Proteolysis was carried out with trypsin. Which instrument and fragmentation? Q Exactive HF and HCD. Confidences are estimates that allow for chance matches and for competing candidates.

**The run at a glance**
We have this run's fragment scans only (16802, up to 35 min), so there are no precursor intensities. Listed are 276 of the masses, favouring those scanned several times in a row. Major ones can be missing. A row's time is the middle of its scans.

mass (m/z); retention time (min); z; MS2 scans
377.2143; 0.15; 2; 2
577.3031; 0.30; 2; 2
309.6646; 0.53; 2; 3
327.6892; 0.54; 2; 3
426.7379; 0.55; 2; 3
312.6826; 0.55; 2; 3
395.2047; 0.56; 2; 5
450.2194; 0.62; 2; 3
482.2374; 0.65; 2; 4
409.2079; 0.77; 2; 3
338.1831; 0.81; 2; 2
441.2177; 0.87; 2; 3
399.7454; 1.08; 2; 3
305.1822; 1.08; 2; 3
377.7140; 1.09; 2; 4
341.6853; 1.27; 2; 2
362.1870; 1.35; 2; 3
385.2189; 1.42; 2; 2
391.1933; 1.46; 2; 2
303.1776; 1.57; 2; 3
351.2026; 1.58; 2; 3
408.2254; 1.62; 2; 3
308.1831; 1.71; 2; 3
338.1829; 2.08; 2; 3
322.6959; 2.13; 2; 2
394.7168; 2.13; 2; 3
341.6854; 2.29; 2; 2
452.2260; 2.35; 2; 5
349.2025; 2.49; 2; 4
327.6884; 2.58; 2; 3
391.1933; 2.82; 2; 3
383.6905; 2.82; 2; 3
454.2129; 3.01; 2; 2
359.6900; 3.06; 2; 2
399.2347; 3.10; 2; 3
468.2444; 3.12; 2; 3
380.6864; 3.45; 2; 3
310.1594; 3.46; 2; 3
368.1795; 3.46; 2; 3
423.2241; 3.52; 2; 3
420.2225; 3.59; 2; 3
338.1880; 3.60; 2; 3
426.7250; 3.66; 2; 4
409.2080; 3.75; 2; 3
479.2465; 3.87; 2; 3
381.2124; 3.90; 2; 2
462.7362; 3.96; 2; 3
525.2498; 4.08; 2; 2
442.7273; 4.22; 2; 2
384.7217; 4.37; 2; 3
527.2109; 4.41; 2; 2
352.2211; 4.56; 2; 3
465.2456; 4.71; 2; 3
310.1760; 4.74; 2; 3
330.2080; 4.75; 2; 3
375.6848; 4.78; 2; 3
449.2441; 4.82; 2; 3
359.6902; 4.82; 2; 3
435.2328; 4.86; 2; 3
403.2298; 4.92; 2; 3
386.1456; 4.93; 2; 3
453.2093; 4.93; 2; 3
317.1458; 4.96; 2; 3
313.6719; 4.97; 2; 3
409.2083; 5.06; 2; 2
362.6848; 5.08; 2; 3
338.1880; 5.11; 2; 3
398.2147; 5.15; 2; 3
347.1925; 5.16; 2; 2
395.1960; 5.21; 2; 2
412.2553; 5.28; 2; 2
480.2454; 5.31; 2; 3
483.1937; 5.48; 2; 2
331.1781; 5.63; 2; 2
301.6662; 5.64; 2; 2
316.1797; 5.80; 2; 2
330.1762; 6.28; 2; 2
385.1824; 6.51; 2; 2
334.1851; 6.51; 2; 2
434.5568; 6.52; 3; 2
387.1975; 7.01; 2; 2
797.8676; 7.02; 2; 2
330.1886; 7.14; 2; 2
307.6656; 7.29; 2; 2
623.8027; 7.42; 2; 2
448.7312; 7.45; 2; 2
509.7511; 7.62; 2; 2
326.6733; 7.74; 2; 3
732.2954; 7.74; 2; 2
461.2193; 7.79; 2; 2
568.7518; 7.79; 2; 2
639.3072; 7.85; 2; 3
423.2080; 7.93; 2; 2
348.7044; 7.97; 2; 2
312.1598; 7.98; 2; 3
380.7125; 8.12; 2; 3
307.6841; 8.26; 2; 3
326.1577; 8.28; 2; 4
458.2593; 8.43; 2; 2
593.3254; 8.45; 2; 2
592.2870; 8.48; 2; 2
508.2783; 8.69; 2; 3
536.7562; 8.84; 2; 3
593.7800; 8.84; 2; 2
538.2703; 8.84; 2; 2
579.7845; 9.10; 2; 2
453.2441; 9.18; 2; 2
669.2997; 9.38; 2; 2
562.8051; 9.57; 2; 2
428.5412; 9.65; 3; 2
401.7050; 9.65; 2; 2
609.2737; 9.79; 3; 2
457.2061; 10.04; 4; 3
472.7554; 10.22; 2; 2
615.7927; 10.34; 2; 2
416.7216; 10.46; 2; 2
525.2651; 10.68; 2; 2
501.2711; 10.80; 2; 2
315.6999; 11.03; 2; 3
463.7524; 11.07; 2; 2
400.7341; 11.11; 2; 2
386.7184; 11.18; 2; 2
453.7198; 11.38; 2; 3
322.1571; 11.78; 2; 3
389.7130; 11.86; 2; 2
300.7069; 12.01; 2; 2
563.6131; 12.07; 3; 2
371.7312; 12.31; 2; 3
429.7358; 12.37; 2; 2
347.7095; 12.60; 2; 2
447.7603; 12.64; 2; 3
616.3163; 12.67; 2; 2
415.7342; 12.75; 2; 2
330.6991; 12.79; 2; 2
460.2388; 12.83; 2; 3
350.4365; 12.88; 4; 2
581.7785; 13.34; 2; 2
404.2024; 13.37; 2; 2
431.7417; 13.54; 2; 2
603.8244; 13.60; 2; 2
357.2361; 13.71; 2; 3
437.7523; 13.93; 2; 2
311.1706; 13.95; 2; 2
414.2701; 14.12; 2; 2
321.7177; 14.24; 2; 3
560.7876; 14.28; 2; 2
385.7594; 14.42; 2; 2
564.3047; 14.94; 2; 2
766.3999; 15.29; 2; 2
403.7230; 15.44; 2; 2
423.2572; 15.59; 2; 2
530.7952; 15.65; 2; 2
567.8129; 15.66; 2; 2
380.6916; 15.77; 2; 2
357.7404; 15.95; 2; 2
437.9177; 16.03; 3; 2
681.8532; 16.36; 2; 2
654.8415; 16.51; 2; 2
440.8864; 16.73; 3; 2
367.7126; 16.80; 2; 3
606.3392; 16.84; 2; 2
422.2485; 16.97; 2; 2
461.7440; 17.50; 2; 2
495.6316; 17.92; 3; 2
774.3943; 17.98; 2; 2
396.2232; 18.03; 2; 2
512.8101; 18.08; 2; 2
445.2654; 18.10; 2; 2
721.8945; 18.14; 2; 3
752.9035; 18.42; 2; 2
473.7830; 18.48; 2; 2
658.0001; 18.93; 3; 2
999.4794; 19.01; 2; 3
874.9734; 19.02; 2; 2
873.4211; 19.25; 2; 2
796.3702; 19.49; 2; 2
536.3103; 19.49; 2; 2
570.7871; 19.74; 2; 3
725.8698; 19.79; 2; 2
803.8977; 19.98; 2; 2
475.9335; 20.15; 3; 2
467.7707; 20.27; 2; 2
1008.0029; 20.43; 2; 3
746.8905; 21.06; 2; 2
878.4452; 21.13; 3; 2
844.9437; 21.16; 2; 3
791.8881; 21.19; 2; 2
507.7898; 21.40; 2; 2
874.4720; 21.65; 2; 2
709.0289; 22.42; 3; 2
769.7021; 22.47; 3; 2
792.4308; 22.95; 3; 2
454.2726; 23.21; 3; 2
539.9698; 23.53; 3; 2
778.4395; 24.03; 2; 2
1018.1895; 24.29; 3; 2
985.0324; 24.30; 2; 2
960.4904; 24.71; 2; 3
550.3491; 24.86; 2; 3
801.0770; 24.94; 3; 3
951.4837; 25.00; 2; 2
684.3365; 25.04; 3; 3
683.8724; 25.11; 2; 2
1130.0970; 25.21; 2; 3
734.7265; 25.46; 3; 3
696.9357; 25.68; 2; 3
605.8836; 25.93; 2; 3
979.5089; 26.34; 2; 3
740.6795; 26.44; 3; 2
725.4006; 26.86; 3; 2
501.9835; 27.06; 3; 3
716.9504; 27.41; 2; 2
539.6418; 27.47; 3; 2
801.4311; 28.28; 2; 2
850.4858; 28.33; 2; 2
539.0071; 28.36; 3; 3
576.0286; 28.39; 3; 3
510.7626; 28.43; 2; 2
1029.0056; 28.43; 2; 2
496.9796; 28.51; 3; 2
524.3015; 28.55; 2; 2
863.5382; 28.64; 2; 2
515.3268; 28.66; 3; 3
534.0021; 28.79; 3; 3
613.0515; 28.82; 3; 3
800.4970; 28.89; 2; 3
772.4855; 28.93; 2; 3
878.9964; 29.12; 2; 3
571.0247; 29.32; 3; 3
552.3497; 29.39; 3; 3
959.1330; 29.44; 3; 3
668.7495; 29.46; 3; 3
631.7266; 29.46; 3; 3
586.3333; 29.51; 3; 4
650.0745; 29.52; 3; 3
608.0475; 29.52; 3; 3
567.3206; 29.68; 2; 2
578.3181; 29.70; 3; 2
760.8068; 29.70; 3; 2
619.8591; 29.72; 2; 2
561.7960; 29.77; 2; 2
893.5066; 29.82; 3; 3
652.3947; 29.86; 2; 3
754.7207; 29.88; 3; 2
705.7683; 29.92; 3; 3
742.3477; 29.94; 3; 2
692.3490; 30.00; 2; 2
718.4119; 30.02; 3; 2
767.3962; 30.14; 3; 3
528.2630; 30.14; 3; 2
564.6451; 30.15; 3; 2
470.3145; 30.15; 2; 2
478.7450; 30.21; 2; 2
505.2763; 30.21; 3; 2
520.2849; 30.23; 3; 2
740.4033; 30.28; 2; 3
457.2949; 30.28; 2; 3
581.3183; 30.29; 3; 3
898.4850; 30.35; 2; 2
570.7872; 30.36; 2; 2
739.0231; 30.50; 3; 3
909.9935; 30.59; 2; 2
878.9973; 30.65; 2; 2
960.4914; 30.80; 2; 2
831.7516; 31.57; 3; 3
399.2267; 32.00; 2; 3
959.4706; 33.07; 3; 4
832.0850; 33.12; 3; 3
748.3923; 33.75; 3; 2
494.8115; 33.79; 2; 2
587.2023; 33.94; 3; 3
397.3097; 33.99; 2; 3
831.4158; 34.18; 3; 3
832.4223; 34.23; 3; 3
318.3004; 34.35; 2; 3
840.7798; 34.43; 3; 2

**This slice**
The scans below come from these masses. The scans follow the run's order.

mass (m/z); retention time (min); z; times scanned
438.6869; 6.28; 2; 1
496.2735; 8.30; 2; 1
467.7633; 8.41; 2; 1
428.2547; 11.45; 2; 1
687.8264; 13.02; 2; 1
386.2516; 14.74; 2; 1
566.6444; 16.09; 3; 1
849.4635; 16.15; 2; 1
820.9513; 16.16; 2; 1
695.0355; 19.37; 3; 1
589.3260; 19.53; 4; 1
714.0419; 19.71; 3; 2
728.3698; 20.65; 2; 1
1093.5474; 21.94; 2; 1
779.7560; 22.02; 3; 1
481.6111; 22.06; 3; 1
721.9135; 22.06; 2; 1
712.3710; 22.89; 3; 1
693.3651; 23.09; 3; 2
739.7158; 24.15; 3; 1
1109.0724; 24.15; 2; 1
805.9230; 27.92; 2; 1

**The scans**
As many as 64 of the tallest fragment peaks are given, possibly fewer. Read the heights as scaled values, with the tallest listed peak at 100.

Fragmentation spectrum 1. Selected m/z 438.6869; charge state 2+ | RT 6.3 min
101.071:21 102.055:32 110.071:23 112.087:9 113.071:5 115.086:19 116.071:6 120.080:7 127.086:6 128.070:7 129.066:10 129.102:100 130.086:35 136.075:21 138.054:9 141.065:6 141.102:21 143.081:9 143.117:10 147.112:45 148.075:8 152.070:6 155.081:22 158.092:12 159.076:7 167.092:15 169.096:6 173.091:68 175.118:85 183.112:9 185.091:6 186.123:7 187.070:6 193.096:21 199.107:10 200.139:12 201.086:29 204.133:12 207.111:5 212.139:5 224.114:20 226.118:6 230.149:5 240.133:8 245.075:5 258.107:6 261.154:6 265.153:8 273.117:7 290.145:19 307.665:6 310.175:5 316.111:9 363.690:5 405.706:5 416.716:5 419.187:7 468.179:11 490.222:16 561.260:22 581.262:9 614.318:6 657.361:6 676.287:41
Putative peptide: AEDAAEDR [99%]
Peaks accounted for:
mz,ion
175.118,y1
290.145,y2
419.187,y3
490.222,y4
561.260,y5
676.287,y6
201.086,b2
316.111,b3
158.092,y1-NH3
273.117,y2-NH3
173.091,a2
258.107,DAA internal
102.055,immonium E
112.087,immonium R-NH3

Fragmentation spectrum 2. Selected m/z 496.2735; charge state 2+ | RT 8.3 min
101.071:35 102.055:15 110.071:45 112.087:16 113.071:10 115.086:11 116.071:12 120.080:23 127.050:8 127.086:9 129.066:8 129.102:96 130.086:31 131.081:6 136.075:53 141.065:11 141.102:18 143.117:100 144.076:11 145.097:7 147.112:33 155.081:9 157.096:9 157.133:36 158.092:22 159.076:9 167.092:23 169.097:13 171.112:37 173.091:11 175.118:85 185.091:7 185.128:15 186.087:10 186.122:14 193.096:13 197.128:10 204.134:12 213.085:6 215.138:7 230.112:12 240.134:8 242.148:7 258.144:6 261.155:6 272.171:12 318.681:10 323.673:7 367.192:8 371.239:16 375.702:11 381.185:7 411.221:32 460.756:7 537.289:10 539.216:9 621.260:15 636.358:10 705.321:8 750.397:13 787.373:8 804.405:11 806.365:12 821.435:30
Putative peptide: AVANVH(cam)APR [75%]
Peaks accounted for:
mz,ion
175.118,y1
272.171,y2
537.289,y4
636.358,y5
318.681,y5²⁺
750.397,y6
375.702,y6²⁺
821.435,y7
411.221,y7²⁺
460.756,y8²⁺
171.112,b2
242.148,b3
158.092,y1-NH3
367.192,y6-NH3²⁺
804.405,y7-NH3
143.117,a2
110.071,immonium H
112.087,immonium R-NH3

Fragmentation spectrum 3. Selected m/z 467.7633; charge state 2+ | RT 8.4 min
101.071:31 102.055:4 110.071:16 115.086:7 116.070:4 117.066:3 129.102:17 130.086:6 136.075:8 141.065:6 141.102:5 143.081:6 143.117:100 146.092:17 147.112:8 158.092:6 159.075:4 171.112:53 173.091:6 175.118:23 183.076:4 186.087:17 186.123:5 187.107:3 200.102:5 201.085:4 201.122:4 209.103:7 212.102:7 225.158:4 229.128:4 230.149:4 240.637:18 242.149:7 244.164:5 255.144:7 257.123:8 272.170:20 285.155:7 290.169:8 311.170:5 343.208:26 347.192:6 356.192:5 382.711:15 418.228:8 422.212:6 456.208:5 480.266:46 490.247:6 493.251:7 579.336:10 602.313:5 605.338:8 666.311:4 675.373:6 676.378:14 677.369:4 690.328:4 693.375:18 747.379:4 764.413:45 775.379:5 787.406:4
Putative peptide: AVANVHAPR [99%]
Peaks accounted for:
mz,ion
175.118,y1
272.170,y2
343.208,y3
480.266,y4
240.637,y4²⁺
579.336,y5
290.169,y5²⁺
693.375,y6
347.192,y6²⁺
764.413,y7
382.711,y7²⁺
171.112,b2
242.149,b3
356.192,b4
158.092,y1-NH3
255.144,y2-NH3
143.117,a2
186.087,AN internal
209.103,HA internal
285.155,VAN internal
422.212,ANVH internal
110.071,immonium H

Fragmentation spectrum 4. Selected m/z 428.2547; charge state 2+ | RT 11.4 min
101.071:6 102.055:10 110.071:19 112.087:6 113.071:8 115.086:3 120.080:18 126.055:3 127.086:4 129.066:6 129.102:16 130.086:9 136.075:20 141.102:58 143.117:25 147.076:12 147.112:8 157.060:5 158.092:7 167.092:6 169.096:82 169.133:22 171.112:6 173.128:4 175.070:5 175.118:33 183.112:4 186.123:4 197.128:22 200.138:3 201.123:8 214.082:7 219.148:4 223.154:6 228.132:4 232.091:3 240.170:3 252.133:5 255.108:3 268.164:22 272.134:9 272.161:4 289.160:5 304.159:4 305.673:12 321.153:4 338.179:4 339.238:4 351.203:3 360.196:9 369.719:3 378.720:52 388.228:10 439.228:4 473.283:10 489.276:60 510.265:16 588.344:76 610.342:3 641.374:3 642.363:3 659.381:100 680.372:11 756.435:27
Putative peptide: VPAVTVNR [99%]
Peaks accounted for:
mz,ion
175.118,y1
289.160,y2
388.228,y3
489.276,y4
588.344,y5
659.381,y6
756.435,y7
378.720,y7²⁺
197.128,b2
268.164,b3
158.092,y1-NH3
272.134,y2-NH3
641.374,y6-H2O
369.719,y7-H2O²⁺
169.133,a2
240.170,a3
141.102,PA-CO internal
143.117,AV-CO internal
169.096,PA internal
171.112,AV internal
173.128,VT-CO internal
183.112,VT-H2O internal
201.123,VT internal
272.161,AVT internal
112.087,immonium R-NH3
Apparently also in the isolation window: SSGLATYR [z=2] - b2 175.070, b3 232.091, y2 338.179, y3 439.228, y4 510.265, y6 680.372

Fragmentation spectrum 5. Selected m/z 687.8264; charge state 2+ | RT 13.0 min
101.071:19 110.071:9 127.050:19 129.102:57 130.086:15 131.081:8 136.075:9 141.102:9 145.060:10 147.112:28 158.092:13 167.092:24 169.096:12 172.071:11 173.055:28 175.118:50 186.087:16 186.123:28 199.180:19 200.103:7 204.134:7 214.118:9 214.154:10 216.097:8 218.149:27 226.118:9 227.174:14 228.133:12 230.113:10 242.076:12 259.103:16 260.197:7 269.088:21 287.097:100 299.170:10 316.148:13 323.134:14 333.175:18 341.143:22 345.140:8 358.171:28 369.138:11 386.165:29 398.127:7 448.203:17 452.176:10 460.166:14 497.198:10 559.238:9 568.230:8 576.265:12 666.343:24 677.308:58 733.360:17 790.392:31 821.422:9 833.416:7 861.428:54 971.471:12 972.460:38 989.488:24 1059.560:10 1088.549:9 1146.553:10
Putative peptide: N(deam)GNVQAITQDDAK [80%] or NGN(deam)VQAITQDDAK [20%]
Peaks accounted for (best match):
mz,ion
147.112,y1
218.149,y2
333.175,y3
448.203,y4
576.265,y5
677.308,y6
790.392,y7
861.428,y8
989.488,y9
1088.549,y10
173.055,b2
287.097,b3
386.165,b4
129.102,y1-H2O
130.086,y1-NH3
316.148,y3-NH3
559.238,y5-NH3
971.471,y9-H2O
972.460,y9-NH3
269.088,b3-H2O
369.138,b4-NH3
497.198,b5-NH3
568.230,b6-NH3
145.060,a2
259.103,a3
358.171,a4
172.071,GN internal
186.123,NV-CO internal
200.103,QA internal
214.118,NV internal
228.133,VQ internal
230.113,TQ internal
299.170,VQA internal
345.140,TQD internal
460.166,TQDD internal
101.071,immonium Q

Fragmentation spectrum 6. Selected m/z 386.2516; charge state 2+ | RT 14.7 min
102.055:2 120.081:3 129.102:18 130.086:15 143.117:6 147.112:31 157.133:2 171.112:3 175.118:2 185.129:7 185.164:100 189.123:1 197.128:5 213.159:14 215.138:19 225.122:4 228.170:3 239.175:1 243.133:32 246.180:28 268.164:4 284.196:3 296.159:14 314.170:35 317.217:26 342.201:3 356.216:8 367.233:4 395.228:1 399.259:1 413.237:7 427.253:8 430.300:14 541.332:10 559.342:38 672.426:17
Putative peptide: VIEIAVK [95%]
Peaks accounted for:
mz,ion
147.112,y1
246.180,y2
317.217,y3
430.300,y4
559.342,y5
672.426,y6
213.159,b2
342.201,b3
129.102,y1-H2O
130.086,y1-NH3
228.170,y2-H2O
541.332,y5-H2O
185.164,a2
143.117,AV-CO internal
157.133,IA-CO internal
171.112,AV internal
185.129,IA internal
215.138,IE-CO internal
225.122,IE-H2O internal
243.133,IE internal
284.196,IAV internal
296.159,EIA-H2O internal
314.170,EIA internal
356.216,IEI internal
413.237,EIAV internal
427.253,IEIA internal
102.055,immonium E

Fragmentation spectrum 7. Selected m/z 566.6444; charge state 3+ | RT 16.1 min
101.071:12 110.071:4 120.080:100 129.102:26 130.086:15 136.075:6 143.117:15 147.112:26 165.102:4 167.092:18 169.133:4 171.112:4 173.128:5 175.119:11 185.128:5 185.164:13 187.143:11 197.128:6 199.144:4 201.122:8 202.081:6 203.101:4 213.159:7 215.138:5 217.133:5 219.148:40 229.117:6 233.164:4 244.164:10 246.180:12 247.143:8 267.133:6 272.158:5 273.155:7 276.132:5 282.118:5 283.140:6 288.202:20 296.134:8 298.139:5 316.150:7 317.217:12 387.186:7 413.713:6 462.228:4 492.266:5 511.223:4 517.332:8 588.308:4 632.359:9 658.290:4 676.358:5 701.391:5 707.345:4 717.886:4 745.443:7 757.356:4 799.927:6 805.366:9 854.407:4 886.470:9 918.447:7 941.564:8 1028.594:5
Putative peptide: VFQTH(cam)SPVIDSIAVK [70%]
Peaks accounted for:
mz,ion
147.112,y1
246.180,y2
317.217,y3
517.332,y5
632.359,y6
745.443,y7
941.564,y9
1028.594,y10
799.927,y14²⁺
247.143,b2
757.356,b6
854.407,b7
129.102,y1-H2O
130.086,y1-NH3
219.148,a2
143.117,AV-CO internal
169.133,PV-CO internal
171.112,AV internal
173.128,SI-CO internal
185.128,IA internal
185.164,VI-CO internal
197.128,PV internal
201.122,SI internal
213.159,VI internal
229.117,ID internal
272.158,SIA internal
276.132,FQ internal
282.118,H(cam)S internal
296.134,TH(cam) internal
298.139,IDS-H2O internal
316.150,IDS internal
387.186,DSIA internal
511.223,QTH(cam)S internal
101.071,immonium Q
110.071,immonium H
120.080,immonium F

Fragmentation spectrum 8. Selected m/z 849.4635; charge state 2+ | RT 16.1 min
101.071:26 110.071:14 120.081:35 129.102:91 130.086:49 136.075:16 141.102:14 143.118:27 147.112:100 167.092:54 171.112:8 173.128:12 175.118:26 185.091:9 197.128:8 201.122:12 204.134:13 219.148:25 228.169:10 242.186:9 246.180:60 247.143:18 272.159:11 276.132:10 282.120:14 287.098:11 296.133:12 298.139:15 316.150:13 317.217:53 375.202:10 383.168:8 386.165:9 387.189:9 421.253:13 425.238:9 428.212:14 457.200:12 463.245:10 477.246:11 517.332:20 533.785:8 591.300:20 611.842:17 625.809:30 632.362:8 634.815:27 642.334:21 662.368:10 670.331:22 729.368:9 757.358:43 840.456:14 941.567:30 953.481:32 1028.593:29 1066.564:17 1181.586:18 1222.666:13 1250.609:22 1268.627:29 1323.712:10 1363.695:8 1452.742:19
Putative peptide: VFQTH(cam)SPVIDSIAVK [90%]
Peaks accounted for:
mz,ion
147.112,y1
246.180,y2
317.217,y3
517.332,y5
632.362,y6
941.567,y9
1028.593,y10
1222.666,y11
611.842,y11²⁺
1323.712,y12
662.368,y12²⁺
247.143,b2
375.202,b3
670.331,b5
757.358,b6
953.481,b8
477.246,b8²⁺
1066.564,b9
533.785,b9²⁺
1181.586,b10
591.300,b10²⁺
1268.627,b11
634.815,b11²⁺
1452.742,b13
129.102,y1-H2O
130.086,y1-NH3
228.169,y2-H2O
1250.609,b11-H2O
625.809,b11-H2O²⁺
1363.695,b12-H2O
219.148,a2
642.334,a5
729.368,a6
840.456,p-H2O²⁺
143.118,AV-CO internal
171.112,AV internal
173.128,SI-CO internal
185.091,SP internal
197.128,PV internal
201.122,SI internal
272.159,SIA internal
276.132,FQ internal
282.120,H(cam)S internal
296.133,TH(cam) internal
298.139,IDS-H2O internal
316.150,IDS internal
383.168,TH(cam)S internal
387.189,DSIA internal
425.238,PVID internal
101.071,immonium Q
110.071,immonium H
120.081,immonium F

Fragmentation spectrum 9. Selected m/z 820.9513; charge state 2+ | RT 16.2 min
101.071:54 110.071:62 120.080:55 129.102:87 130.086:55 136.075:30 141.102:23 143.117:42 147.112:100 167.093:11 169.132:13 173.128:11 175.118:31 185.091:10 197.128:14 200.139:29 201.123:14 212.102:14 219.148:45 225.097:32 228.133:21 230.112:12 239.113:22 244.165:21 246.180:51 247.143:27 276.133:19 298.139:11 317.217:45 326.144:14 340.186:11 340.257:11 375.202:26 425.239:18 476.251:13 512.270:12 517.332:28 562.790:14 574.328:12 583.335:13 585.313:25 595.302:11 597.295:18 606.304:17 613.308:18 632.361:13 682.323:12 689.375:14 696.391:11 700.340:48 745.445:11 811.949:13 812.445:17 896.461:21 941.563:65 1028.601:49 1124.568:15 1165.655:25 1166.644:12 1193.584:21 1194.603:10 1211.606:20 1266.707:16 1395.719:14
Compared with scan 8, this peptide measures about 57.02 Da lighter. Recurring here: scan 8's b3, y1, y2, y3, y5, y6, y9 and y10. Moved by the same mass, divided by the ion's charge: scan 8's b5 to 613.308, b6 to 700.340, b8 to 896.461, b10 to 1124.568, b10²⁺ to 562.790.
Putative peptide: VFQTHSPVIDSIAVK [99%]
Peaks accounted for:
mz,ion
147.112,y1
246.180,y2
317.217,y3
517.332,y5
632.361,y6
745.445,y7
941.563,y9
1028.601,y10
1165.655,y11
583.335,y11²⁺
1266.707,y12
247.143,b2
375.202,b3
476.251,b4
613.308,b5
700.340,b6
896.461,b8
1124.568,b10
562.790,b10²⁺
1211.606,b11
606.304,b11²⁺
1395.719,b13
129.102,y1-H2O
130.086,y1-NH3
574.328,y11-H2O²⁺
595.302,b5-H2O
682.323,b6-H2O
1193.584,b11-H2O
597.295,b11-H2O²⁺
219.148,a2
585.313,a5
811.949,p-H2O²⁺
812.445,p-NH3²⁺
169.132,PV-CO internal
173.128,SI-CO internal
185.091,SP internal
197.128,PV internal
201.123,SI internal
212.102,QT-H2O internal
225.097,HS internal
230.112,QT internal
239.113,TH internal
276.133,FQ internal
326.144,THS internal
425.239,PVID internal
512.270,PVIDS internal
101.071,immonium Q
110.071,immonium H
120.080,immonium F

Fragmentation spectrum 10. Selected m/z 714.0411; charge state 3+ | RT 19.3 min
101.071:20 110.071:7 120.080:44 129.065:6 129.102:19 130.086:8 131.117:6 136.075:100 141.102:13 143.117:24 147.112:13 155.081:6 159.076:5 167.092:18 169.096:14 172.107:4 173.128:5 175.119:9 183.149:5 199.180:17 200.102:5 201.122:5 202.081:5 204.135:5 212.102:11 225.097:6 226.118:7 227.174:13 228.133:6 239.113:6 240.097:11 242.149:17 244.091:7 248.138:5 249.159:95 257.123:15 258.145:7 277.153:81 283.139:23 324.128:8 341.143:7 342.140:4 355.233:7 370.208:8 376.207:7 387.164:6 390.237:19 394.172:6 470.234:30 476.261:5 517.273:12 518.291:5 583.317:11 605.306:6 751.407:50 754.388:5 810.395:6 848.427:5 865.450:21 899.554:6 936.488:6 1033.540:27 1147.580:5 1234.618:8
Putative peptide: YLILQQFSNPANPAIH(cam)EK [75%]
Peaks accounted for:
mz,ion
147.112,y1
470.234,y3
583.317,y4
751.407,y6
376.207,y6²⁺
865.450,y7
936.488,y8
1033.540,y9
517.273,y9²⁺
1147.580,y10
1234.618,y11
277.153,b2
390.237,b3
129.102,y1-H2O
130.086,y1-NH3
258.145,y2-H2O
848.427,y7-NH3
810.395,y14-H2O²⁺
249.159,a2
141.102,PA-CO internal
169.096,PA internal
199.180,LI-CO internal
202.081,SN internal
212.102,NP internal
227.174,LI internal
242.149,LQ internal
257.123,QQ internal
283.139,NPA internal
324.128,H(cam)E internal
355.233,ILQ internal
370.208,LQQ internal
476.261,PAIH(cam) internal
605.306,PAIH(cam)E internal
101.071,immonium Q
110.071,immonium H
120.080,immonium F
136.075,immonium Y

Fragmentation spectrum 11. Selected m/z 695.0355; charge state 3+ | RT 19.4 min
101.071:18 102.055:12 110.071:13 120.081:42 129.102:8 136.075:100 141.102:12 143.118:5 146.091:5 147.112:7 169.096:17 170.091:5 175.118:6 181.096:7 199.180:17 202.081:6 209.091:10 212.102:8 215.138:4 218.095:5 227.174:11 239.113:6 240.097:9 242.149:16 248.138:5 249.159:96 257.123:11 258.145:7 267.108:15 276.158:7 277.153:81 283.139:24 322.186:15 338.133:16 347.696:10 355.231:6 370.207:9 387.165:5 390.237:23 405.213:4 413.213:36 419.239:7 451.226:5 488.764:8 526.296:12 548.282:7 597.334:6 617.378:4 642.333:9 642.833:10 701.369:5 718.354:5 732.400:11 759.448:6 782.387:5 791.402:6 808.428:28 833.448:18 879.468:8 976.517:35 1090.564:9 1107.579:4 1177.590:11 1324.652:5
Putative peptide: YLILQQFSNPANPAIHEK [99%]
Peaks accounted for:
mz,ion
147.112,y1
276.158,y2
413.213,y3
526.296,y4
597.334,y5
347.696,y6²⁺
808.428,y7
879.468,y8
976.517,y9
488.764,y9²⁺
1090.564,y10
1177.590,y11
1324.652,y12
277.153,b2
390.237,b3
1107.579,b9
129.102,y1-H2O
258.145,y2-H2O
791.402,y7-NH3
718.354,y13-NH3²⁺
249.159,a2
141.102,PA-CO internal
169.096,PA internal
199.180,LI-CO internal
202.081,SN internal
212.102,NP internal
227.174,LI internal
239.113,HE-CO internal
242.149,LQ internal
257.123,QQ internal
267.108,HE internal
283.139,NPA internal
322.186,AIH internal
355.231,ILQ internal
370.207,LQQ internal
419.239,PAIH internal
451.226,AIHE internal
548.282,PAIHE internal
101.071,immonium Q
102.055,immonium E
110.071,immonium H
120.081,immonium F
136.075,immonium Y

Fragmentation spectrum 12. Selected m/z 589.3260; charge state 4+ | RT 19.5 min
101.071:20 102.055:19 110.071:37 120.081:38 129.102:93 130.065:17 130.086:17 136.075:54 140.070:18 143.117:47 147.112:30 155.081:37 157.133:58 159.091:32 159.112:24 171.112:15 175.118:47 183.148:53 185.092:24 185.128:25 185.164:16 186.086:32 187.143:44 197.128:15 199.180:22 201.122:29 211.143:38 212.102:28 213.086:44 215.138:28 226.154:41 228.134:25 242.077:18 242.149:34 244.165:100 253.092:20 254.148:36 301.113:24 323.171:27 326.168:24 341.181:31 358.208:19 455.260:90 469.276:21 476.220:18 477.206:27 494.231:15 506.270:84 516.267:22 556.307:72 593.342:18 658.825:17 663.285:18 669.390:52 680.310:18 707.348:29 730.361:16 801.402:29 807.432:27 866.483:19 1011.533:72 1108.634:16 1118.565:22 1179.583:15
Putative peptide: QIHDWPDLIKPGVSVITPNPK [50%] or QIHDWPDLLKPGVSVITPNPK [50%]
Peaks accounted for (best match):
mz,ion
147.112,y1
244.165,y2
358.208,y3
455.260,y4
228.134,y4²⁺
556.307,y5
669.390,y6
1108.634,y11
242.149,b2
494.231,b4
680.310,b5
1118.565,b9
129.102,y1-H2O
130.086,y1-NH3
226.154,y2-H2O
341.181,y3-NH3
476.220,b4-H2O
477.206,b4-NH3
663.285,b5-NH3
101.071,a1
254.148,PGV internal
326.168,PDL internal
110.071,immonium H
159.091,immonium W

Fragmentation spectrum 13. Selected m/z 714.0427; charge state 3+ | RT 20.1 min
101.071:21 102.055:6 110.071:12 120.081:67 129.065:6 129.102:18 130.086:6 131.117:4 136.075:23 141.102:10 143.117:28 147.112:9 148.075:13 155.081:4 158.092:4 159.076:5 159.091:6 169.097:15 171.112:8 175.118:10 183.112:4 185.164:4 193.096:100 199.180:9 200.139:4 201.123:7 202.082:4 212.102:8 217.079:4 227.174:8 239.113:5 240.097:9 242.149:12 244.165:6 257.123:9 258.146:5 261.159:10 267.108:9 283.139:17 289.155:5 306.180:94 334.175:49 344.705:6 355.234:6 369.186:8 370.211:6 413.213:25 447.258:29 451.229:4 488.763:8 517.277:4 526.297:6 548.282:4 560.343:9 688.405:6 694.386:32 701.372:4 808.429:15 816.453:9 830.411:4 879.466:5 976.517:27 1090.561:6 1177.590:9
Relative to scan 11, this peptide measures about 57.02 Da heavier. Recurring here: that scan's y3, y4, y7, y8, y9, y9²⁺, y10 and y11. Shifted by that mass: that scan's b2 to 334.175, b3 to 447.258.
Putative peptide: (cam)-YLILQQFSNPANPAIHEK [75%]
Peaks accounted for:
mz,ion
147.112,y1
413.213,y3
526.297,y4
694.386,y6
808.429,y7
879.466,y8
976.517,y9
488.763,y9²⁺
1090.561,y10
1177.590,y11
334.175,b2
447.258,b3
560.343,b4
688.405,b5
816.453,b6
129.102,y1-H2O
130.086,y1-NH3
258.146,y2-H2O
193.096,a1
306.180,a2
141.102,PA-CO internal
169.097,PA internal
199.180,LI-CO internal
202.082,SN internal
212.102,NP internal
227.174,LI internal
239.113,HE-CO internal
242.149,LQ internal
257.123,QQ internal
267.108,HE internal
283.139,NPA internal
355.234,ILQ internal
451.229,AIHE internal
517.277,LQQF internal
548.282,PAIHE internal
101.071,immonium Q
102.055,immonium E
110.071,immonium H
120.081,immonium F
136.075,immonium Y

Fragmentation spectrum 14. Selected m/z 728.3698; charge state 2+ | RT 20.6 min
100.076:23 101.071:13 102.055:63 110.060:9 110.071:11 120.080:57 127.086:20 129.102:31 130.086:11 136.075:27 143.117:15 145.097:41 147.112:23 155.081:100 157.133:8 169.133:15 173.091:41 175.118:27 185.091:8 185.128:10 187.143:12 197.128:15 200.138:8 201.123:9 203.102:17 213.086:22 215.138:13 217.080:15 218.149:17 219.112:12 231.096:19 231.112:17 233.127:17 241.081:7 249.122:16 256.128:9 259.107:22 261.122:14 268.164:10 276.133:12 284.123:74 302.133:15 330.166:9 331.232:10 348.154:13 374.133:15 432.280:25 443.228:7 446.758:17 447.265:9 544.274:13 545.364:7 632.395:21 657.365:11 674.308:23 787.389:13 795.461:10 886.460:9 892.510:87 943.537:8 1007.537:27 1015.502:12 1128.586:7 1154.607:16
Putative peptide: ATEFDPYSLTLAK [99%]
Peaks accounted for:
mz,ion
147.112,y1
218.149,y2
331.232,y3
432.280,y4
545.364,y5
632.395,y6
795.461,y7
892.510,y8
446.758,y8²⁺
1007.537,y9
1154.607,y10
173.091,b2
302.133,b3
129.102,y1-H2O
130.086,y1-NH3
200.138,y2-H2O
201.123,y2-NH3
155.081,b2-H2O
284.123,b3-H2O
145.097,a2
157.133,LA-CO internal
185.091,DP-CO internal
185.128,LA internal
187.143,LT-CO internal
197.128,LT-H2O internal
203.102,TE-CO internal
213.086,DP internal
215.138,LT internal
231.096,TE internal
233.127,PY-CO internal
261.122,PY internal
348.154,PYS internal
102.055,immonium E
120.080,immonium F
136.075,immonium Y

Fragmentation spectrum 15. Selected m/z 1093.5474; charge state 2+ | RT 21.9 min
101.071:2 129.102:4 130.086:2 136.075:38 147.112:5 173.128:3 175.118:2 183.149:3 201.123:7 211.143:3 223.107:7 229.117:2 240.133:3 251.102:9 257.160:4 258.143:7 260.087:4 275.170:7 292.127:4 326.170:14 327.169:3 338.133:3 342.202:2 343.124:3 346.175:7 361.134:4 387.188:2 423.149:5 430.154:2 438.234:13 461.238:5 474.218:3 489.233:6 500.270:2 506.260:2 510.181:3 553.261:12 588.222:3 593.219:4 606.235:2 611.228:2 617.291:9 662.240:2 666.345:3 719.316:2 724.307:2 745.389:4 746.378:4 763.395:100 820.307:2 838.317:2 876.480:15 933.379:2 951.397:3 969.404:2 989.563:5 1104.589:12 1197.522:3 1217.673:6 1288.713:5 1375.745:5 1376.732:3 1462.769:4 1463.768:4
Putative peptide: ISYSGDTSSAIDIIPLDYQK [99%]
Peaks accounted for:
mz,ion
147.112,y1
275.170,y2
438.234,y3
553.261,y4
666.345,y5
763.395,y6
876.480,y7
989.563,y8
1104.589,y9
1217.673,y10
1288.713,y11
1375.745,y12
1462.769,y13
201.123,b2
724.307,b7
969.404,b10
1197.522,b12
129.102,y1-H2O
130.086,y1-NH3
257.160,y2-H2O
258.143,y2-NH3
745.389,y6-H2O
346.175,b3-H2O
951.397,b10-H2O
173.128,a2
183.149,IP-CO internal
211.143,IP internal
223.107,SY-CO internal
229.117,ID internal
251.102,SY internal
260.087,SGD internal
292.127,YQ internal
326.170,PLD internal
338.133,SYS internal
342.202,IDI internal
361.134,SGDT internal
387.188,SAID internal
423.149,YSGD internal
489.233,PLDY internal
617.291,PLDYQ internal
101.071,immonium Q
136.075,immonium Y
1463.768,y13 13C

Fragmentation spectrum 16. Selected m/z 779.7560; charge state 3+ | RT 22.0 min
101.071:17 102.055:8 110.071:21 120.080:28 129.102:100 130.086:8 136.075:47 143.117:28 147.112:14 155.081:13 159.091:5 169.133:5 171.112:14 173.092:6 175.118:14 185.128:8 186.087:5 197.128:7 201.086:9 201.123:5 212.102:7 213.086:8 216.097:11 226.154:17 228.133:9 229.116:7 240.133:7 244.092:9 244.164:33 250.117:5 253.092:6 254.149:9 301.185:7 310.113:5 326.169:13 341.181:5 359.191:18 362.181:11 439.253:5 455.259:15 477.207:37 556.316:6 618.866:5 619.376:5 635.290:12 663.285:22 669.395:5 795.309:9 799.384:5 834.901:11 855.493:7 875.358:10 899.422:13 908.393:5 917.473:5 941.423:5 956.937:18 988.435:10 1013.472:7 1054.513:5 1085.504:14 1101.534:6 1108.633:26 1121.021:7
Putative peptide: (pyro)-QIHDWPDLIKPGVSVITPNPK [50%] or (pyro)-QIHDWPDLLKPGVSVITPNPK [50%]
Peaks accounted for (best match):
mz,ion
147.112,y1
244.164,y2
455.259,y4
228.133,y4²⁺
669.395,y6
855.493,y8
1108.633,y11
618.866,y12²⁺
362.181,b3
477.207,b4
663.285,b5
875.358,b7
1101.534,b9
129.102,y1-H2O
130.086,y1-NH3
226.154,y2-H2O
341.181,y3-NH3
197.128,a2
635.290,a5
254.149,PGV internal
326.169,PDL internal
439.253,PDLI internal
101.071,immonium Q
110.071,immonium H
159.091,immonium W

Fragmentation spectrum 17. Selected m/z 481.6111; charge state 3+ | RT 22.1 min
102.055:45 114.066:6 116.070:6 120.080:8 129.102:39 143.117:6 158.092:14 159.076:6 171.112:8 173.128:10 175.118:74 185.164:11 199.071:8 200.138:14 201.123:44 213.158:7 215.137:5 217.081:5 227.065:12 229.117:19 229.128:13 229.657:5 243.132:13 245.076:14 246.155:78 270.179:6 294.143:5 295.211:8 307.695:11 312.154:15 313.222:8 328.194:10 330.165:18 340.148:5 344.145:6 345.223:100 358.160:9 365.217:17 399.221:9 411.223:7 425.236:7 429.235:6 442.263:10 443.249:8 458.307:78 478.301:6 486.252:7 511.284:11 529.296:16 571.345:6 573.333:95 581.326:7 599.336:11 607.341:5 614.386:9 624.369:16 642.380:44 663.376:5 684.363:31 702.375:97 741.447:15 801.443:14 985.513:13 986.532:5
Putative peptide: AKLESLVEDLVAR [98%]
Peaks accounted for:
mz,ion
175.118,y1
246.155,y2
345.223,y3
458.307,y4
229.657,y4²⁺
573.333,y5
702.375,y6
801.443,y7
200.138,b2
313.222,b3
442.263,b4
529.296,b5
642.380,b6
741.447,b7
985.513,b9
599.336,b11²⁺
158.092,y1-NH3
229.128,y2-NH3
328.194,y3-NH3
684.363,y6-H2O
295.211,b3-H2O
425.236,b4-NH3
511.284,b5-H2O
624.369,b6-H2O
614.386,a6
143.117,VA-CO internal
171.112,VA internal
173.128,SL-CO internal
185.164,LV-CO internal
199.071,ES-H2O internal
201.123,SL internal
213.158,LV internal
215.137,LE-CO internal
217.081,ES internal
227.065,ED-H2O internal
229.117,VE internal
243.132,LE internal
245.076,ED internal
312.154,LES-H2O internal
330.165,LES internal
340.148,EDL-H2O internal
344.145,VED internal
358.160,EDL internal
399.221,DLVA internal
429.235,ESLV internal
443.249,LESL internal
102.055,immonium E

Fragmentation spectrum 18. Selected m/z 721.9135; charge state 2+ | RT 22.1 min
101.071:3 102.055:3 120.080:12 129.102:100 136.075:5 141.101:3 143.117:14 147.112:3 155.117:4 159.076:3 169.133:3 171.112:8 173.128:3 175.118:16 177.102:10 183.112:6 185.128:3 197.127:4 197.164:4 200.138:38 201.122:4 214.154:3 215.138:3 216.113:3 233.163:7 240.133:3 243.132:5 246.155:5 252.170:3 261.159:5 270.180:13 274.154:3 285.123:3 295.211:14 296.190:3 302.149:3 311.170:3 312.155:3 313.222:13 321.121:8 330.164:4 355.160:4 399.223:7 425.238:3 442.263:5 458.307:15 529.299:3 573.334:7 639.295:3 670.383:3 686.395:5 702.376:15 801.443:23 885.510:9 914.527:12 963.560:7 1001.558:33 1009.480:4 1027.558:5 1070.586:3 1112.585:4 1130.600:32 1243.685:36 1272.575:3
Same neutral mass as scan 17, at another charge and at about the same time. Shared peaks include scan 17's b4, b5, y1, y2, y4, y5, y6 and y7.
Putative peptide: AKLESLVEDLVAR [99%]
Peaks accounted for:
mz,ion
175.118,y1
246.155,y2
458.307,y4
573.334,y5
702.376,y6
801.443,y7
914.527,y8
1001.558,y9
1130.600,y10
1243.685,y11
686.395,y12²⁺
200.138,b2
313.222,b3
442.263,b4
529.299,b5
1112.585,y10-H2O
183.112,b2-NH3
295.211,b3-H2O
425.238,b4-NH3
143.117,VA-CO internal
171.112,VA internal
173.128,SL-CO internal
201.122,SL internal
215.138,LE-CO internal
243.132,LE internal
312.155,LES-H2O internal
330.164,LES internal
399.223,DLVA internal
102.055,immonium E

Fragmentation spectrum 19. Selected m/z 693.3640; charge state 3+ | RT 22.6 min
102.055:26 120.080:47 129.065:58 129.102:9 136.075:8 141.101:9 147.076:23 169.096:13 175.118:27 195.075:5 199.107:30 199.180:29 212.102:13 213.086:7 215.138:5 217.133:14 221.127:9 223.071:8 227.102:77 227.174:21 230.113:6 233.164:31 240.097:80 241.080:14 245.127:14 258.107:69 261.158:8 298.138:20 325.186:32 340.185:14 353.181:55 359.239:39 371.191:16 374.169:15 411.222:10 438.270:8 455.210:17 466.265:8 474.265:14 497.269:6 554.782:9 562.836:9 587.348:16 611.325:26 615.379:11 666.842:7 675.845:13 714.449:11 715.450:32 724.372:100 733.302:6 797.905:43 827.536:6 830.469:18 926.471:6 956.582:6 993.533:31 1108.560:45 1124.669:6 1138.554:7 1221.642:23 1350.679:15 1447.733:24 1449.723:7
Putative peptide: EQIIFPEIDYDKIDALR [99%]
Peaks accounted for:
mz,ion
175.118,y1
359.239,y3
474.265,y4
587.348,y5
715.450,y6
830.469,y7
993.533,y8
497.269,y8²⁺
1108.560,y9
554.782,y9²⁺
1221.642,y10
611.325,y10²⁺
1350.679,y11
675.845,y11²⁺
1447.733,y12
724.372,y12²⁺
797.905,y13²⁺
258.107,b2
371.191,b3
666.842,y11-H2O²⁺
240.097,b2-H2O
241.080,b2-NH3
353.181,b3-H2O
466.265,b4-H2O
102.055,a1
230.113,a2
199.107,PE-CO internal
199.180,II-CO internal
217.133,FP-CO internal
227.102,PE internal
227.174,II internal
233.164,IF-CO internal
245.127,FP internal
261.158,IF internal
340.185,PEI internal
374.169,FPE internal
455.210,PEID internal
733.302,PEIDYD internal
120.080,immonium F
136.075,immonium Y

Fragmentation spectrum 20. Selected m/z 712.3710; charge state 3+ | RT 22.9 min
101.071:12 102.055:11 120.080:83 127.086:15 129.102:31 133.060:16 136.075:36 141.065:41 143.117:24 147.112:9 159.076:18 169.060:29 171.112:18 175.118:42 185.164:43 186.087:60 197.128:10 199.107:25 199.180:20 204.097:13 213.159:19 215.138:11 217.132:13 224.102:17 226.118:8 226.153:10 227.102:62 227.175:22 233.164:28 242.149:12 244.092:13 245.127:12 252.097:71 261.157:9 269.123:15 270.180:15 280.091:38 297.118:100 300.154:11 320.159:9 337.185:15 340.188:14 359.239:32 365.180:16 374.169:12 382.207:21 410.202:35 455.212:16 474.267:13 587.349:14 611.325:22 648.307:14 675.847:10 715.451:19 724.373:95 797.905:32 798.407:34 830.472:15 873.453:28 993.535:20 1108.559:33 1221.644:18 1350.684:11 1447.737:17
Putative peptide: E(cam)QIIFPEIDYDKIDALR [45%] or (cam)-EQIIFPEIDYDKIDALR [30%]
Peaks accounted for (best match):
mz,ion
175.118,y1
359.239,y3
474.267,y4
587.349,y5
715.451,y6
830.472,y7
993.535,y8
1108.559,y9
1221.644,y10
611.325,y10²⁺
1350.684,y11
675.847,y11²⁺
1447.737,y12
724.373,y12²⁺
797.905,y13²⁺
297.118,b2-H2O
410.202,b3-H2O
159.076,a1
199.107,PE-CO internal
199.180,II-CO internal
217.132,FP-CO internal
227.102,PE internal
227.175,II internal
233.164,IF-CO internal
242.149,QI internal
245.127,FP internal
261.157,IF internal
300.154,IDA internal
340.188,PEI internal
374.169,FPE internal
455.212,PEID internal
101.071,immonium Q
102.055,immonium E
120.080,immonium F
136.075,immonium Y
798.407,y13²⁺ 13C

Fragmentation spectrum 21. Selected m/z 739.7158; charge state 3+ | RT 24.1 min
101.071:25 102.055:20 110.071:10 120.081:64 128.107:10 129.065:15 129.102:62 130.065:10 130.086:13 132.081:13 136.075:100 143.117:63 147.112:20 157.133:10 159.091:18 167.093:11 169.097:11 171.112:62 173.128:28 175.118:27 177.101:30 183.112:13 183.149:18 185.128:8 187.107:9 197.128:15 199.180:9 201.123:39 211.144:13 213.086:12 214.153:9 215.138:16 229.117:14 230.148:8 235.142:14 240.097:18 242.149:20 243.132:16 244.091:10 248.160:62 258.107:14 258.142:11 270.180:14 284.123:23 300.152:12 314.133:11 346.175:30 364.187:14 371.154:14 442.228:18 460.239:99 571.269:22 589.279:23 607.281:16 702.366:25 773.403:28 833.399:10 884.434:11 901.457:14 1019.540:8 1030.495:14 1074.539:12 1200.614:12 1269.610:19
Putative peptide: VTYVSPADLAGLEQAIEPDTK [99%]
Peaks accounted for:
mz,ion
147.112,y1
248.160,y2
460.239,y4
589.279,y5
702.366,y6
773.403,y7
901.457,y8
1030.495,y9
1200.614,y11
201.123,b2
364.187,b3
833.399,b8
1074.539,b11
129.102,y1-H2O
130.086,y1-NH3
230.148,y2-H2O
442.228,y4-H2O
571.269,y5-H2O
884.434,y8-NH3
183.112,b2-H2O
346.175,b3-H2O
173.128,a2
129.065,AG internal
143.117,GL-CO internal
157.133,LA-CO internal
169.097,PA internal
171.112,GL internal
185.128,LA internal
187.107,VS internal
213.086,PD internal
215.138,LE-CO internal
229.117,DL internal
240.097,EQ-H2O internal
242.149,LAG internal
243.132,LE internal
258.107,EQ internal
284.123,PAD internal
300.152,ADL internal
314.133,PDT internal
371.154,SPAD internal
101.071,immonium Q
102.055,immonium E
136.075,immonium Y

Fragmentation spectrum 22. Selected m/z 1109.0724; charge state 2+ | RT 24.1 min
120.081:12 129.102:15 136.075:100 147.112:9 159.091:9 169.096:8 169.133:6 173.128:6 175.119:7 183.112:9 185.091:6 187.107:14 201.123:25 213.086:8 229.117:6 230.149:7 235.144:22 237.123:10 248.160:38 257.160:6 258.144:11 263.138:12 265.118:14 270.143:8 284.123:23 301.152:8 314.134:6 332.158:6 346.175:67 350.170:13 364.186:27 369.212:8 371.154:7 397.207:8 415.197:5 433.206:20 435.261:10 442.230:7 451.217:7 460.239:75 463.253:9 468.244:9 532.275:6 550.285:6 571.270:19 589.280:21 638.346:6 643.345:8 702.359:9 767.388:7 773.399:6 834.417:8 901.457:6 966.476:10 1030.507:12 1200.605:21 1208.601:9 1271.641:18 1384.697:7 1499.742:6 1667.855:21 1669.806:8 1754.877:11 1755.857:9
The same neutral mass as scan 21, in a different charge state and at about the same time. The peaks in common include that scan's y2, y4, y5, y6, y7, y8, y9 and y11.
Putative peptide: VTYVSPADLAGLEQAIEPDTK [90%]
Peaks accounted for:
mz,ion
147.112,y1
248.160,y2
460.239,y4
589.280,y5
702.359,y6
773.399,y7
901.457,y8
1030.507,y9
1200.605,y11
1271.641,y12
1499.742,y14
1667.855,y16
834.417,y16²⁺
1754.877,y17
201.123,b2
364.186,b3
463.253,b4
550.285,b5
129.102,y1-H2O
230.149,y2-H2O
442.230,y4-H2O
571.270,y5-H2O
183.112,b2-H2O
346.175,b3-H2O
532.275,b5-H2O
173.128,a2
435.261,a4
169.096,PA internal
185.091,SP internal
187.107,VS internal
213.086,PD internal
229.117,DL internal
235.144,YV-CO internal
237.123,TY-CO internal
263.138,YV internal
265.118,TY internal
284.123,PAD internal
314.134,PDT internal
332.158,YVS-H2O internal
350.170,YVS internal
371.154,SPAD internal
397.207,PADL internal
451.217,TYVS internal
468.244,PADLA internal
136.075,immonium Y

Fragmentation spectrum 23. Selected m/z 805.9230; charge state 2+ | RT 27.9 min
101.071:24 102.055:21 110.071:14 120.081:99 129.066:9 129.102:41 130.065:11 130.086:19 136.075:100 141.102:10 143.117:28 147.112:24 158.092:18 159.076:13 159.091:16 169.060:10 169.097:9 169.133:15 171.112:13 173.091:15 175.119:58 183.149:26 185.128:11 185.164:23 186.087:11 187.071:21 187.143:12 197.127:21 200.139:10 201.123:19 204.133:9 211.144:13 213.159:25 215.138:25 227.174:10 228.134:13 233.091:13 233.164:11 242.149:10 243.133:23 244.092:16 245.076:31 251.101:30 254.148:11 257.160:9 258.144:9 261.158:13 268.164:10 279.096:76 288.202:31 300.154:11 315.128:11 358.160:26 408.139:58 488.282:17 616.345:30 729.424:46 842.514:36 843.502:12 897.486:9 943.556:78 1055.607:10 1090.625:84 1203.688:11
Putative peptide: YDELFTLIQAELR [99%]
Peaks accounted for:
mz,ion
175.119,y1
288.202,y2
488.282,y4
616.345,y5
729.424,y6
842.514,y7
943.556,y8
1090.625,y9
279.096,b2
408.139,b3
158.092,y1-NH3
251.101,a2
187.143,TL-CO internal
197.127,TL-H2O internal
215.138,TL internal
227.174,LI internal
233.164,LF-CO internal
242.149,IQ internal
243.133,EL internal
245.076,DE internal
261.158,LF internal
358.160,DEL internal
101.071,immonium Q
102.055,immonium E
120.081,immonium F
136.075,immonium Y

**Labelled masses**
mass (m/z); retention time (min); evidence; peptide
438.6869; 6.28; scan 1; AEDAAEDR
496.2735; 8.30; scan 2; AVANVH(cam)APR (uncertain)
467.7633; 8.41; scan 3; AVANVHAPR
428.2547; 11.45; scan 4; VPAVTVNR
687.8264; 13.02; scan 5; N(deam)GNVQAITQDDAK (site uncertain)
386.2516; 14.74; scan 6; VIEIAVK
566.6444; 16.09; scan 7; VFQTH(cam)SPVIDSIAVK (uncertain)
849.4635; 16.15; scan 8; VFQTH(cam)SPVIDSIAVK
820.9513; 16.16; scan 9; VFQTHSPVIDSIAVK
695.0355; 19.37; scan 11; YLILQQFSNPANPAIHEK
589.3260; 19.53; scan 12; QIHDWPDLIKPGVSVITPNPK (I or L uncertain)
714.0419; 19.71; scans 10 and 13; YLILQQFSNPANPAIH(cam)EK (uncertain)
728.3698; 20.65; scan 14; ATEFDPYSLTLAK
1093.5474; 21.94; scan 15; ISYSGDTSSAIDIIPLDYQK
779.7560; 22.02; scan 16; (pyro)-QIHDWPDLIKPGVSVITPNPK (I or L uncertain)
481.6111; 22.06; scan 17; AKLESLVEDLVAR
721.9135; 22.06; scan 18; AKLESLVEDLVAR
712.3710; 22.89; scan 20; E(cam)QIIFPEIDYDKIDALR (only a guess)
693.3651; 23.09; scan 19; EQIIFPEIDYDKIDALR
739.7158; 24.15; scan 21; VTYVSPADLAGLEQAIEPDTK
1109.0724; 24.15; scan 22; VTYVSPADLAGLEQAIEPDTK
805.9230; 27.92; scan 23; YDELFTLIQAELR